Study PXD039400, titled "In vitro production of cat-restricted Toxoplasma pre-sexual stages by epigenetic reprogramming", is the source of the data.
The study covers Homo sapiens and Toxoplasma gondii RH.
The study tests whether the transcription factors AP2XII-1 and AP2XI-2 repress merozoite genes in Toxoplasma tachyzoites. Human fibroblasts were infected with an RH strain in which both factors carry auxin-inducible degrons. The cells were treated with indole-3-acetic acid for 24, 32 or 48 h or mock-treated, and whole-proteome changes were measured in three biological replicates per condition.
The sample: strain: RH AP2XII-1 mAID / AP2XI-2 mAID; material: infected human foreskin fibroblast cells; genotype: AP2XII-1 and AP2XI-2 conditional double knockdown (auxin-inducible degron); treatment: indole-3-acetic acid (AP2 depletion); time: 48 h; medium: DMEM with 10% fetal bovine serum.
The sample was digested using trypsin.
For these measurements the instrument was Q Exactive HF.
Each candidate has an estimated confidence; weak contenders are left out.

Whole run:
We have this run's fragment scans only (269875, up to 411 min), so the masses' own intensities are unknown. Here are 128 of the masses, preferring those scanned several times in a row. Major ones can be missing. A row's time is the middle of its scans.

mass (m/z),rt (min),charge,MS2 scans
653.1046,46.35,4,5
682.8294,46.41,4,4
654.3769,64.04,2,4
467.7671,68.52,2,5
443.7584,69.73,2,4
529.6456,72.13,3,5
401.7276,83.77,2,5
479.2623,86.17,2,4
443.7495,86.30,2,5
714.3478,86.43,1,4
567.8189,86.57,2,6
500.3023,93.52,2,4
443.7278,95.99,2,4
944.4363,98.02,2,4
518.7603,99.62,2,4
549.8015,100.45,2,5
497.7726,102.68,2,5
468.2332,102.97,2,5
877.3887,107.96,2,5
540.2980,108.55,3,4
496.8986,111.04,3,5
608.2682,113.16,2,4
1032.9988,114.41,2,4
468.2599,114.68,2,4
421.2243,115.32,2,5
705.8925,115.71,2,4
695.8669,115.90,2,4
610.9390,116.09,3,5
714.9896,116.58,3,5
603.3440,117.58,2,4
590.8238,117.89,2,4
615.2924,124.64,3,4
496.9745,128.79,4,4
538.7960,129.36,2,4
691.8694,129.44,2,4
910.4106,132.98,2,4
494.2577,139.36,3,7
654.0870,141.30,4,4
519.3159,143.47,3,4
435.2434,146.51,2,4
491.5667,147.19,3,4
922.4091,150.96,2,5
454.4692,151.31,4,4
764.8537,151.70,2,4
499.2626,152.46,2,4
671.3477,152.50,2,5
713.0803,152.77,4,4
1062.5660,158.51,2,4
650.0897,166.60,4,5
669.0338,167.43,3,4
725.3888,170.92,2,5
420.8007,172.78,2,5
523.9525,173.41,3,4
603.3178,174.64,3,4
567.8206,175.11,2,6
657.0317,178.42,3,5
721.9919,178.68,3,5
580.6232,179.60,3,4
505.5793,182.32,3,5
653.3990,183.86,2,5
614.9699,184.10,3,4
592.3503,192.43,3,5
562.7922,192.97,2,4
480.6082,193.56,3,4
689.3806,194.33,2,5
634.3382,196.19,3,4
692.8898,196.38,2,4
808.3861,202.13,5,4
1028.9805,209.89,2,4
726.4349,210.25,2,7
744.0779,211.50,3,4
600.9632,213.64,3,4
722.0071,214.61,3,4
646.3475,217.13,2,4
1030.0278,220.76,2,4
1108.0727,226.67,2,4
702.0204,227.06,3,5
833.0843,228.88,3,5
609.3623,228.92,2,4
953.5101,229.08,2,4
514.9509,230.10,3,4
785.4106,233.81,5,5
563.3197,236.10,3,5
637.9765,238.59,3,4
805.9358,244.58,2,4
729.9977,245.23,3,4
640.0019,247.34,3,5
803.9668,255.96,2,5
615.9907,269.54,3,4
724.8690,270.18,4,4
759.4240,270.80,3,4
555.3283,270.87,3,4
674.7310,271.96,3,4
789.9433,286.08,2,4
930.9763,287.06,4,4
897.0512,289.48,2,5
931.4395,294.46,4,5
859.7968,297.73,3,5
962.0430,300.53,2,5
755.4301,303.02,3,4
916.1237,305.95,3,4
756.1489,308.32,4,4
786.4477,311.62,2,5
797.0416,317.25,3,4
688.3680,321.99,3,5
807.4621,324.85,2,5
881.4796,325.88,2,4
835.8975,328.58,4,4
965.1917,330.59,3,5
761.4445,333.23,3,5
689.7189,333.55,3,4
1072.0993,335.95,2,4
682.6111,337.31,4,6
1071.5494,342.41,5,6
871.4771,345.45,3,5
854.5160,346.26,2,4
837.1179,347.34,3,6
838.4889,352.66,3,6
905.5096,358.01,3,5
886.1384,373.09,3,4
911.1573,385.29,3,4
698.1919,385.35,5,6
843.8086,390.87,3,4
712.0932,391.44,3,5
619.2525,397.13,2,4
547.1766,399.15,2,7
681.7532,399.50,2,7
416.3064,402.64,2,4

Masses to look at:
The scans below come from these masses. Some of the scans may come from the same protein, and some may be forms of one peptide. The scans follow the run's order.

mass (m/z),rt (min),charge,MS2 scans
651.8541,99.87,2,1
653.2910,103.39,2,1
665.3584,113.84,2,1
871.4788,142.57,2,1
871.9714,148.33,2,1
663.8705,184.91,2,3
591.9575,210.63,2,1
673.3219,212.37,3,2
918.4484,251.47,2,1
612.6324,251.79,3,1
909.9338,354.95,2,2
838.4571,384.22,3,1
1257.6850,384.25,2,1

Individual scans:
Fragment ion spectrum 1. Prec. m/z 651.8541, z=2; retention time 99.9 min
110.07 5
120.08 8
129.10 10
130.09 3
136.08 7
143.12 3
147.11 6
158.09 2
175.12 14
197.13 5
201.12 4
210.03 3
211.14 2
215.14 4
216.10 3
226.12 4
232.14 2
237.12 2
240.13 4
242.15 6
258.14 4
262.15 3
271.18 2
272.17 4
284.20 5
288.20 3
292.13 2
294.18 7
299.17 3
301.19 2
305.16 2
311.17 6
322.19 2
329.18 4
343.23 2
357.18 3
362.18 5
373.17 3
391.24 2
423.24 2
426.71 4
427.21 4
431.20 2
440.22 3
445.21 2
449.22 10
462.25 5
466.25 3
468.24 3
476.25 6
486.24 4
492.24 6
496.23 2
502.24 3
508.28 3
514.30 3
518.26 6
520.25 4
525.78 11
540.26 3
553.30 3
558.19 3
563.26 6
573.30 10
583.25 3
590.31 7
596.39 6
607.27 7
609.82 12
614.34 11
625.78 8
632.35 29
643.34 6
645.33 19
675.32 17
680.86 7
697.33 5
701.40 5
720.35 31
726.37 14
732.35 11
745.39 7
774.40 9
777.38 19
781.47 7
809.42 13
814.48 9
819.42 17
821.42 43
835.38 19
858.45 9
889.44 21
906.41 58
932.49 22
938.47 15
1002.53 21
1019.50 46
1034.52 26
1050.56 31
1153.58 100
Annotation: {"175.12": "y1", "492.24": "y4", "607.27": "y5", "720.35": "y6", "835.38": "y7", "906.41": "y8", "1019.50": "y9", "284.20": "b3", "158.09": "y1-NH3", "643.34": "parent-NH3 2+"}
Likeliest peptide: IAVIADLDTESR [probable]

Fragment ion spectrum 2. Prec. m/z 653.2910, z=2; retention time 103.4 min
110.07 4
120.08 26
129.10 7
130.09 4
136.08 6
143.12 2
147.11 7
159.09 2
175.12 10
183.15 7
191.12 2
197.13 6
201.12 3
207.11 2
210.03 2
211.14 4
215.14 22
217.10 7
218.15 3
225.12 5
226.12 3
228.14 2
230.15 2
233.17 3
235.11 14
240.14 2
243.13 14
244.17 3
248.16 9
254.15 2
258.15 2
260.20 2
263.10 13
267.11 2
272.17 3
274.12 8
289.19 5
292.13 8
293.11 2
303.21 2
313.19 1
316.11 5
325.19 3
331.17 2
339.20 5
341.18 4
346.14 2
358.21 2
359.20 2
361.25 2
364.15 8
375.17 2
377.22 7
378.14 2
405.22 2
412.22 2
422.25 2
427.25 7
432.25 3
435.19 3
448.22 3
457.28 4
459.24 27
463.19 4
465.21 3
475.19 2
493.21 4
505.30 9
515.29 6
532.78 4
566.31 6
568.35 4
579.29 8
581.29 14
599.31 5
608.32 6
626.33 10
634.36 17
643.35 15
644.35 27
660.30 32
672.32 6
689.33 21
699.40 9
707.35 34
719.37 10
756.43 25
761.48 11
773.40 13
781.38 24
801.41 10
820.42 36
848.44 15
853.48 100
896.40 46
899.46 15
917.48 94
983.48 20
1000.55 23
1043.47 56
Annotation: {"147.11": "y1", "218.15": "y2", "289.19": "y3", "581.29": "y5", "781.38": "y7", "896.40": "y8", "1043.47": "y9", "263.10": "b2", "129.10": "y1-H2O", "130.09": "y1-NH3", "201.12": "y2-NH3", "235.11": "a2", "316.11": "int(DEA)", "346.14": "int(EAY-H2O)", "364.15": "int(EAY)", "435.19": "int(AYEA)", "463.19": "int(FDEA)", "120.08": "imm. F", "136.08": "imm. Y"}
Likeliest peptide: FDFDEAYEAAK [probable]
Probably mixed in: ELFPIQM(+15.99)EGVK (2+, m/z 653.84): b2 243.13, y3 303.21, y4 432.25, y5 579.29, y7 820.42, y8 917.48

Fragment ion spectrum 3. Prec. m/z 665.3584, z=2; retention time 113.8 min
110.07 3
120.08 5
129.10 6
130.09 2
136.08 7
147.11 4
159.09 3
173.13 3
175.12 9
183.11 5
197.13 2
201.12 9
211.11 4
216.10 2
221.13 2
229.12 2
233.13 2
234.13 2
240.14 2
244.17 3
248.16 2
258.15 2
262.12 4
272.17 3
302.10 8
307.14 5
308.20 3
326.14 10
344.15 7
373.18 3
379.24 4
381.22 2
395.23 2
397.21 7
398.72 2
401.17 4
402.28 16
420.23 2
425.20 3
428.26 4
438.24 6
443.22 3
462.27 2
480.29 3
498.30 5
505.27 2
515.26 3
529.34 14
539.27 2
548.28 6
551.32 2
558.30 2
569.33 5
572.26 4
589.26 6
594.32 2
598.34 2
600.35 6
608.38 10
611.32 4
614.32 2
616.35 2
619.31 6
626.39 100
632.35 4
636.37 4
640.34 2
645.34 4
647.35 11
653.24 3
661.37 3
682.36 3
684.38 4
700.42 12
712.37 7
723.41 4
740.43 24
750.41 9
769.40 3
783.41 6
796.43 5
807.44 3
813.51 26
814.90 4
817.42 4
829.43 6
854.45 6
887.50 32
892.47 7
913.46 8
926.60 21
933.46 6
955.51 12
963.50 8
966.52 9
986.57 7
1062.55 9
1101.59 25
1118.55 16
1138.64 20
Annotation: {"147.11": "y1", "248.16": "y2", "529.34": "y5", "626.39": "y6", "740.43": "y7", "887.50": "y8", "986.57": "y9", "1101.59": "y10", "229.12": "b2", "344.15": "b3", "443.22": "b4", "129.10": "y1-H2O", "130.09": "y1-NH3", "608.38": "y6-H2O", "723.41": "y7-NH3", "211.11": "b2-H2O", "326.14": "b3-H2O", "425.20": "b4-H2O", "201.12": "a2", "308.20": "int(PPL)", "480.29": "int(PPLAT)", "120.08": "imm. F"}
Likeliest peptide: EVDVFNPPLATK [confident]

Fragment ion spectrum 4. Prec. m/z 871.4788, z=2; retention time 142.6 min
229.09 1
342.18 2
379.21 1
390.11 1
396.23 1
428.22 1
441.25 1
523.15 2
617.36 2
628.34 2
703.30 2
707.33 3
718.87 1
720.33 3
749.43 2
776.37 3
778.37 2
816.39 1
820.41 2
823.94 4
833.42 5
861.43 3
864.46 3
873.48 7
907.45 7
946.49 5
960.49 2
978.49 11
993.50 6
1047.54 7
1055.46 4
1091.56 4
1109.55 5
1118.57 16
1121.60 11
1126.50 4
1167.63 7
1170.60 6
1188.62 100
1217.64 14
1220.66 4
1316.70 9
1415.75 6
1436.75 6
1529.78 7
Annotation: {"707.33": "y7", "820.41": "y8", "907.45": "y9", "978.49": "y10", "1091.56": "y11", "1188.62": "y12", "1415.75": "y15", "1529.78": "y16", "441.25": "b5", "1170.60": "y12-H2O", "229.09": "int(NGG)", "342.18": "int(NGGL)"}
Likeliest peptide: IVNGGLPLASLSETAGSR [confident]
Probably mixed in: AGAEVVVASVEDTEIVR (2+, m/z 872.46): b5 428.22, y5 617.36, y7 861.43, y8 960.49, y9 1047.54, y10 1118.57, y11 1217.64, y12 1316.70

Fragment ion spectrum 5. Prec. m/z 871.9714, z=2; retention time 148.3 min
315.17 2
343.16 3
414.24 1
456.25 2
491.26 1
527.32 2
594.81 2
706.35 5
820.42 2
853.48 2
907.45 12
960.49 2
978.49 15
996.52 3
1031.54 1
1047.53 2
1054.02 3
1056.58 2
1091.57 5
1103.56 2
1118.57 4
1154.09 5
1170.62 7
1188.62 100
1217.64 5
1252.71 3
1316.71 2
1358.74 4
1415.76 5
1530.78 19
Compared with scan 4, the neutral mass is about 0.99 Da heavier. Recurring here: that scan's y8, y9, y10, y11, y12 and y15. Shifted by that mass: scan 4's y16 to 1530.78.
Annotation: {"491.26": "y5", "820.42": "y8", "907.45": "y9", "978.49": "y10", "1091.57": "y11", "1188.62": "y12", "594.81": "y12 2+", "1415.76": "y15", "1530.78": "y16", "1170.62": "y12-H2O", "343.16": "int(N(+0.98)GGL)"}
Likeliest peptide: IVN(+0.98)GGLPLASLSETAGSR [confident]

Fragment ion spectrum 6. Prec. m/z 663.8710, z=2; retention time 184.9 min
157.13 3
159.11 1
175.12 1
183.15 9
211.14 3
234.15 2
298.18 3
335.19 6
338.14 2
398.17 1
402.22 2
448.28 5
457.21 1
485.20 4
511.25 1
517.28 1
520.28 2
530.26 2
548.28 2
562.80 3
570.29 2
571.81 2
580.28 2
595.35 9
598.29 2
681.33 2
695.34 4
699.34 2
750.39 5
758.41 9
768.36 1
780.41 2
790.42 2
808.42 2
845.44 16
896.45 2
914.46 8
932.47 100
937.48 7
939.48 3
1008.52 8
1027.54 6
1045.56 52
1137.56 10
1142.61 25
Annotation: {"234.15": "y2", "335.19": "y3", "448.28": "y4", "595.35": "y5", "758.41": "y6", "845.44": "y7", "932.47": "y8", "1045.56": "y9", "1142.61": "y10", "571.81": "y10 2+", "914.46": "y8-H2O", "1027.54": "y9-H2O", "562.80": "y10-H2O 2+", "157.13": "a2", "183.15": "int(IP-CO)", "211.14": "int(IP)", "298.18": "int(PLS)", "338.14": "int(SSY)", "398.17": "int(SYF)", "485.20": "int(SSYF)", "511.25": "int(SYFL)", "548.28": "int(PLSSY)", "695.34": "int(PLSSYF)"}
Likeliest peptide: AIPLSSYFLTSK [confident]

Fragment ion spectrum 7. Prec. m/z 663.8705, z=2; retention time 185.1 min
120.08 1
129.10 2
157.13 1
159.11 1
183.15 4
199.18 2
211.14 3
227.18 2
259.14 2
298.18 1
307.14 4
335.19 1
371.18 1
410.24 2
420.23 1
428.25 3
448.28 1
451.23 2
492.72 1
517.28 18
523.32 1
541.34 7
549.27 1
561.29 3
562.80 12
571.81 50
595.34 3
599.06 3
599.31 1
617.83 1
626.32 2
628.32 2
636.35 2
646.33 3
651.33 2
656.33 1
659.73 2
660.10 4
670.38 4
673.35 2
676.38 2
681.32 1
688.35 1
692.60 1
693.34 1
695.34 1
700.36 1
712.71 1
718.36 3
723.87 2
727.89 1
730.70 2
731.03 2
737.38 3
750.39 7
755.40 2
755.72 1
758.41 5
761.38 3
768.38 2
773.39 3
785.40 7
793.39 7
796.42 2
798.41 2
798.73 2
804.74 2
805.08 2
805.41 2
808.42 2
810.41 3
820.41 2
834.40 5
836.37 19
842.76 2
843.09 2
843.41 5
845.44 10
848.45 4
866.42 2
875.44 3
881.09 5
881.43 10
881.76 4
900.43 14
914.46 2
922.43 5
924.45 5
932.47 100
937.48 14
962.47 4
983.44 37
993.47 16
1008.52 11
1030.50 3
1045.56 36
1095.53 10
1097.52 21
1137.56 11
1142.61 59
The same precursor as scan 6 and at about the same time. Shared peaks include that scan's y4, y5, y6, y7, y8, y9, y10 and y10 2+.
Annotation: {"335.19": "y3", "448.28": "y4", "595.34": "y5", "758.41": "y6", "845.44": "y7", "932.47": "y8", "1045.56": "y9", "1142.61": "y10", "571.81": "y10 2+", "129.10": "y1-H2O", "914.46": "y8-H2O", "562.80": "y10-H2O 2+", "157.13": "a2", "183.15": "int(IP-CO)", "211.14": "int(IP)", "298.18": "int(PLS)", "695.34": "int(PLSSYF)", "120.08": "imm. F"}
Likeliest peptide: AIPLSSYFLTSK [confident]

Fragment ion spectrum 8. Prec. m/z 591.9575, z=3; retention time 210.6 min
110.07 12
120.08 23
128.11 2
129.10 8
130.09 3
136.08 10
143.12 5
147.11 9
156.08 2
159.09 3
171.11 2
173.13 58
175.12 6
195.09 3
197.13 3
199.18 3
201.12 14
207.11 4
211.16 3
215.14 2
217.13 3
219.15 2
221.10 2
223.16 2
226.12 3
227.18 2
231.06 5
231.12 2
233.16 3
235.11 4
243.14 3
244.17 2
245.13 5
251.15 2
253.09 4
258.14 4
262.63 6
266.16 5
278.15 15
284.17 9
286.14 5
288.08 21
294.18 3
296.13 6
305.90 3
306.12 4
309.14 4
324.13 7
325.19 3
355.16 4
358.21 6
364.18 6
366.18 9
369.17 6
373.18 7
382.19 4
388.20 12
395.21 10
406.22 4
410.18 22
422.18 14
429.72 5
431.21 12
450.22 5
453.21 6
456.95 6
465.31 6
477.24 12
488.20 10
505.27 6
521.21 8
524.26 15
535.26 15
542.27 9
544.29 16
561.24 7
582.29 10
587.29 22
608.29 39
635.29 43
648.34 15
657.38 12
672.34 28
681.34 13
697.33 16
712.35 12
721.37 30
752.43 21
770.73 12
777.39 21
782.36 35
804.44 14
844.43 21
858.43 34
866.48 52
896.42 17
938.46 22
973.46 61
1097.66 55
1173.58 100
Annotation: {"147.11": "y1", "406.22": "y3", "477.24": "y4", "608.29": "y5", "721.37": "y6", "858.43": "y7", "429.72": "y7 2+", "973.46": "y8", "1173.58": "y10", "587.29": "y10 2+", "672.34": "y12 2+", "201.12": "b2", "488.20": "b5", "129.10": "y1-H2O", "130.09": "y1-NH3", "388.20": "y3-H2O", "296.13": "y5-NH3 2+", "535.26": "y9-NH3 2+", "173.13": "a2", "258.14": "int(GLS)", "286.14": "int(DGL)", "288.08": "int(DDG)", "366.18": "int(IDH)", "373.18": "int(DGLS)", "453.21": "int(SIDH)", "110.07": "imm. H"}
Likeliest peptide: SLDDGLSIDHLMAQMK [confident]
Probably mixed in: TGHGGPQFVADHPFLFLIM(+15.99)HK (4+, m/z 592.06): y2 284.17, b5 410.18, y3 431.21, y4 544.29, b7 635.29, y5 657.38, b8 782.36

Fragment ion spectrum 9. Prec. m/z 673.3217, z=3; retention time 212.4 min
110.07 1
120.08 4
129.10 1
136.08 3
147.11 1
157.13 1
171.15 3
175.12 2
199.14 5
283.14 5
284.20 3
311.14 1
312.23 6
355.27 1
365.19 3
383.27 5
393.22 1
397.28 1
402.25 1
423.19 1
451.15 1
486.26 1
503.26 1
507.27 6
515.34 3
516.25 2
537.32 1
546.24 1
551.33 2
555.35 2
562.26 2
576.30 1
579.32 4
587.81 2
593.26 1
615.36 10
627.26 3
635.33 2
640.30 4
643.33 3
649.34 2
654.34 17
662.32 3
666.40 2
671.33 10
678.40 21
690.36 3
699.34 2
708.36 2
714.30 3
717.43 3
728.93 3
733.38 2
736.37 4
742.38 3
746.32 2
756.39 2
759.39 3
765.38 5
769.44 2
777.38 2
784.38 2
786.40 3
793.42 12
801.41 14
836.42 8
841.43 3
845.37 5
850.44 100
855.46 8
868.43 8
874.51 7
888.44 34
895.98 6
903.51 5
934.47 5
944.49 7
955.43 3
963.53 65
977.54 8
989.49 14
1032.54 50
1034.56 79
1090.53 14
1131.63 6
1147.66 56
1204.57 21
Annotation: {"175.12": "y1", "393.22": "y3", "507.27": "y4", "654.34": "y5", "801.41": "y6", "888.44": "y7", "989.49": "y8", "1090.53": "y9", "1204.57": "y10", "671.33": "y11 2+", "451.15": "b4", "784.38": "y6-NH3", "662.32": "y11-H2O 2+", "110.07": "imm. H", "120.08": "imm. F"}
Likeliest peptide: SSM(+15.99)EILHNTTSFFNAFR [confident]

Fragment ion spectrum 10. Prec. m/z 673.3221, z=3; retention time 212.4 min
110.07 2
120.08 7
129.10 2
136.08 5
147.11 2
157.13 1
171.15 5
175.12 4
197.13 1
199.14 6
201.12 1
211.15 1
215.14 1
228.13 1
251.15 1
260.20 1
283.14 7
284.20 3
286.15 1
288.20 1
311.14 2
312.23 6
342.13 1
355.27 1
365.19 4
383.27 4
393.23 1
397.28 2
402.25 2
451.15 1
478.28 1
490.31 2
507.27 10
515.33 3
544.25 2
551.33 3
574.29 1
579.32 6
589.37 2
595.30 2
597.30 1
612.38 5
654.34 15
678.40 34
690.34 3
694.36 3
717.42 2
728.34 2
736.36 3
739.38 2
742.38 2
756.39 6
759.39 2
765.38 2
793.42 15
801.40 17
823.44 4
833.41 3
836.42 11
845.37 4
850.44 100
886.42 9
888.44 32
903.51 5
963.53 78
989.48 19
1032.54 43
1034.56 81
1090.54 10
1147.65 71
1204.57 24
Same precursor as scan 9 and at about the same time. Recurring here: that scan's y3, y4, y5, y6, y7, y8, y9 and y10.
Annotation: {"175.12": "y1", "393.23": "y3", "507.27": "y4", "654.34": "y5", "801.40": "y6", "888.44": "y7", "989.48": "y8", "1090.54": "y9", "1204.57": "y10", "451.15": "b4", "110.07": "imm. H", "120.08": "imm. F"}
Likeliest peptide: SSM(+15.99)EILHNTTSFFNAFR [confident]

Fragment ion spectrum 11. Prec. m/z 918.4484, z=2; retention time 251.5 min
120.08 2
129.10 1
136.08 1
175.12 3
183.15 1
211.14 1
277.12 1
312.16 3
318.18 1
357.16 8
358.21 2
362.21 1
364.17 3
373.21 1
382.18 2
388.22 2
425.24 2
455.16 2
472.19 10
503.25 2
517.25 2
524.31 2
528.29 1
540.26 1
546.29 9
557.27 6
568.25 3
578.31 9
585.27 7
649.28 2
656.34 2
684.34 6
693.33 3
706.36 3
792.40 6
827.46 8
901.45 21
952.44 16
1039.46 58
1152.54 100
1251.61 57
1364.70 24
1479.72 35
Annotation: {"175.12": "y1", "578.31": "y5", "693.33": "y6", "792.40": "y7", "952.44": "y8", "1039.46": "y9", "1152.54": "y10", "1251.61": "y11", "1364.70": "y12", "1479.72": "y13", "357.16": "b3", "472.19": "b4", "585.27": "b5", "684.34": "b6", "557.27": "a5", "312.16": "int(PVD)", "425.24": "int(PVDL)", "524.31": "int(PVDLV)", "120.08": "imm. F"}
Likeliest peptide: C(+57.02)PVDLVLSC(+57.02)VDNFAAR [confident]

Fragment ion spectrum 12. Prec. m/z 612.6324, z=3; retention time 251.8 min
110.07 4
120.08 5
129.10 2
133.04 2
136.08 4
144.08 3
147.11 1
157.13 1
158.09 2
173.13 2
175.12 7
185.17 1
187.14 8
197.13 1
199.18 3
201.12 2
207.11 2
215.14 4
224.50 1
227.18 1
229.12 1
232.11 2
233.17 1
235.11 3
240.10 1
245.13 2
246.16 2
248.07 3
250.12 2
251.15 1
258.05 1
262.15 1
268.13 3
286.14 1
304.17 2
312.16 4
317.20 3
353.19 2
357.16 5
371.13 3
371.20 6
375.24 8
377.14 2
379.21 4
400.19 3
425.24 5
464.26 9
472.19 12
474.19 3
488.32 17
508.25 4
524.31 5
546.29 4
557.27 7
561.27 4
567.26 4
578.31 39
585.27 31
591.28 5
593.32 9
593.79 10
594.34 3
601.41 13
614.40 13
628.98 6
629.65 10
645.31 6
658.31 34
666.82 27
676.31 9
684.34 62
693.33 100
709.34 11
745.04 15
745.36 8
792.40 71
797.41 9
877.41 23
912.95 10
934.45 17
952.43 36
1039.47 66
The same neutral mass as scan 11, in a different charge state and at about the same time. Shared peaks include scan 11's b5, b6, y1, y5, y6, y7, y8 and y9.
Annotation: {"175.12": "y1", "246.16": "y2", "317.20": "y3", "464.26": "y4", "578.31": "y5", "693.33": "y6", "792.40": "y7", "952.43": "y8", "1039.47": "y9", "357.16": "b3", "472.19": "b4", "585.27": "b5", "684.34": "b6", "797.41": "b7", "158.09": "y1-NH3", "676.31": "y6-NH3", "567.26": "b5-H2O", "133.04": "a1", "557.27": "a5", "173.13": "int(LS-CO)", "197.13": "int(PV)", "201.12": "int(LS)", "248.07": "int(SC(+57.02))", "312.16": "int(PVD)", "425.24": "int(PVDL)", "524.31": "int(PVDLV)", "120.08": "imm. F"}
Likeliest peptide: C(+57.02)PVDLVLSC(+57.02)VDNFAAR [confident]

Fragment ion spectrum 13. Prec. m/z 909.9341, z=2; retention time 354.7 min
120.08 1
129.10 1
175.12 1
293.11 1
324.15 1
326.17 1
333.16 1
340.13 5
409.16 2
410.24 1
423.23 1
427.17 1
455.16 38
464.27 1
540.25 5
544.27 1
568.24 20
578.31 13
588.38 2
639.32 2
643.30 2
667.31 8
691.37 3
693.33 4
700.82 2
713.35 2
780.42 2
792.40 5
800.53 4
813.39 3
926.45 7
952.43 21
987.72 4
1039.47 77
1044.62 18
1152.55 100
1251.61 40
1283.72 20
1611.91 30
Relative to scan 12, this peptide measures about 17.02 Da lighter. The peaks in common include scan 12's y1, y4, y5, y6, y7, y8 and y9. Moved by the same mass: that scan's b3 to 340.13, b4 to 455.16, b5 to 568.24, b6 to 667.31.
Annotation: {"175.12": "y1", "464.27": "y4", "578.31": "y5", "693.33": "y6", "792.40": "y7", "952.43": "y8", "1039.47": "y9", "1152.55": "y10", "1251.61": "y11", "340.13": "b3", "455.16": "b4", "568.24": "b5", "667.31": "b6", "427.17": "a4", "540.25": "a5", "639.32": "a6", "120.08": "imm. F"}
Likeliest peptide: C(+39.99)PVDLVLSC(+57.02)VDNFAAR [likely]

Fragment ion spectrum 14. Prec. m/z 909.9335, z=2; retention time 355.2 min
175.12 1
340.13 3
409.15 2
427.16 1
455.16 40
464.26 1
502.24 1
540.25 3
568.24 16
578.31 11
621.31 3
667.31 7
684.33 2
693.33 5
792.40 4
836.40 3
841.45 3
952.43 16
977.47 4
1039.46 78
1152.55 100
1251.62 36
Against scan 12, this peptide measures about 17.02 Da lighter. The peaks in common include that scan's y1, y4, y5, y6, y7, y8 and y9. Moved by the same mass: scan 12's b3 to 340.13, b4 to 455.16, b5 to 568.24, b6 to 667.31.
Annotation: {"175.12": "y1", "464.26": "y4", "578.31": "y5", "693.33": "y6", "792.40": "y7", "952.43": "y8", "1039.46": "y9", "1152.55": "y10", "1251.62": "y11", "340.13": "b3", "455.16": "b4", "568.24": "b5", "667.31": "b6", "427.16": "a4", "540.25": "a5"}
Likeliest peptide: C(+39.99)PVDLVLSC(+57.02)VDNFAAR [likely]

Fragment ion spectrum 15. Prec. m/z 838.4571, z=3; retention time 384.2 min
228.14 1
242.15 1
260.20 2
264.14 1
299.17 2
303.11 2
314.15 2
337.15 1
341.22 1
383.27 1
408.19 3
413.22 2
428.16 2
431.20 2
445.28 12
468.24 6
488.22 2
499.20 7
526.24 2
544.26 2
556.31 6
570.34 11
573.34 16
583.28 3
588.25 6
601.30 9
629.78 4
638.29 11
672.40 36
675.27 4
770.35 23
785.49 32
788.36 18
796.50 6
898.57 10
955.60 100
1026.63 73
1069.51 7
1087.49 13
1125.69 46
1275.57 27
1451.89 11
Annotation: {"260.20": "y2", "445.28": "y4", "573.34": "y5", "672.40": "y6", "785.49": "y7", "898.57": "y8", "955.60": "y9", "1026.63": "y10", "588.25": "b6", "675.27": "b7", "788.36": "b8", "1275.57": "b13", "556.31": "y5-NH3", "428.16": "b4-H2O", "499.20": "b5-H2O", "770.35": "b8-H2O", "1069.51": "b11-H2O", "228.14": "int(VQ)", "242.15": "int(AGL)", "303.11": "int(C(+57.02)AA)", "314.15": "int(QNA)", "341.22": "int(LVQ)", "488.22": "int(PTTMG)", "601.30": "int(PTTMGI)"}
Likeliest peptide: EGVC(+57.02)AASLPTTMGIVAGLLVQNALK [confident]

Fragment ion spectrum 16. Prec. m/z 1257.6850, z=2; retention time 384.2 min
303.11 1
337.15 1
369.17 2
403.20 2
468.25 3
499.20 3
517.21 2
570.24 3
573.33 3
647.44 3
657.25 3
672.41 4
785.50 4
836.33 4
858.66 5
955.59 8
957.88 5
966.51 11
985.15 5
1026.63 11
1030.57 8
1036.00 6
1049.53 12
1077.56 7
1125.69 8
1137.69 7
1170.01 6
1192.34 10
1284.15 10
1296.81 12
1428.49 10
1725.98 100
Annotation: {"573.33": "y5", "672.41": "y6", "955.59": "y9", "1026.63": "y10", "1125.69": "y11", "1725.98": "y17", "517.21": "b5", "499.20": "b5-H2O", "570.24": "b6-H2O", "303.11": "int(C(+57.02)AA)", "403.20": "int(TMGI)"}
Likeliest peptide: EGVC(+57.02)AASLPTTMGIVAGLLVQNALK picked at isotope +1 [probable]

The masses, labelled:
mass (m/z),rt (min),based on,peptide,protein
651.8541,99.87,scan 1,IAVIADLDTESR,CANT1
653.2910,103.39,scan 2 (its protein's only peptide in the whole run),FDFDEAYEAAK,Uncharacterized protein (A0A0F7VG79) (rests on one peptide)
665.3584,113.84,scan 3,EVDVFNPPLATK,Rhoptry protein ROP10 (A0A0F7V5I9)
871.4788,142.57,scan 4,IVNGGLPLASLSETAGSR,Ubiquitin-like modifier-activating enzyme 5 (A0A0F7V3Y5)
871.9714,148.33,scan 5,IVN(+0.98)GGLPLASLSETAGSR,Ubiquitin-like modifier-activating enzyme 5 (A0A0F7V3Y5)
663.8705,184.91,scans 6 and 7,AIPLSSYFLTSK,Ubiquitin-like modifier-activating enzyme 5 (A0A0F7V3Y5)
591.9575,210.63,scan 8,SLDDGLSIDHLMAQMK,Ubiquitin-like modifier-activating enzyme 5 (A0A0F7V3Y5)
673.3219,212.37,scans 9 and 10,SSM(+15.99)EILHNTTSFFNAFR,Rhoptry protein ROP10 (A0A0F7V5I9)
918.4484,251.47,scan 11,C(+57.02)PVDLVLSC(+57.02)VDNFAAR,Ubiquitin-like modifier-activating enzyme 5 (A0A0F7V3Y5)
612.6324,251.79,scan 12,C(+57.02)PVDLVLSC(+57.02)VDNFAAR,Ubiquitin-like modifier-activating enzyme 5 (A0A0F7V3Y5)
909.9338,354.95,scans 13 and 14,C(+39.99)PVDLVLSC(+57.02)VDNFAAR (uncertain),"Ubiquitin-like modifier-activating enzyme 5 (A0A0F7V3Y5), if the peptide is right"
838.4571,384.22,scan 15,EGVC(+57.02)AASLPTTMGIVAGLLVQNALK,Ubiquitin-like modifier-activating enzyme 5 (A0A0F7V3Y5)
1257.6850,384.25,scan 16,EGVC(+57.02)AASLPTTMGIVAGLLVQNALK picked at isotope +1,Ubiquitin-like modifier-activating enzyme 5 (A0A0F7V3Y5)

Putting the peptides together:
- Scans 3, 9 and 10: 2 peptides of Rhoptry protein ROP10 (BN1205_100620, A0A0F7V5I9, Toxoplasma gondii). These scans cover residues 306-317 and 508-524 of its 586 residues.
- Scans 4, 5, 6, 7, 8, 11, 12, 15 and 16: 5 peptides of Ubiquitin-like modifier-activating enzyme 5 (BN1205_023830, A0A0F7V3Y5, Toxoplasma gondii). These scans cover residues 136-153, 170-185, 244-268, 316-327 and 382-397 of its 401 residues. Scans 13 and 14 may belong here too.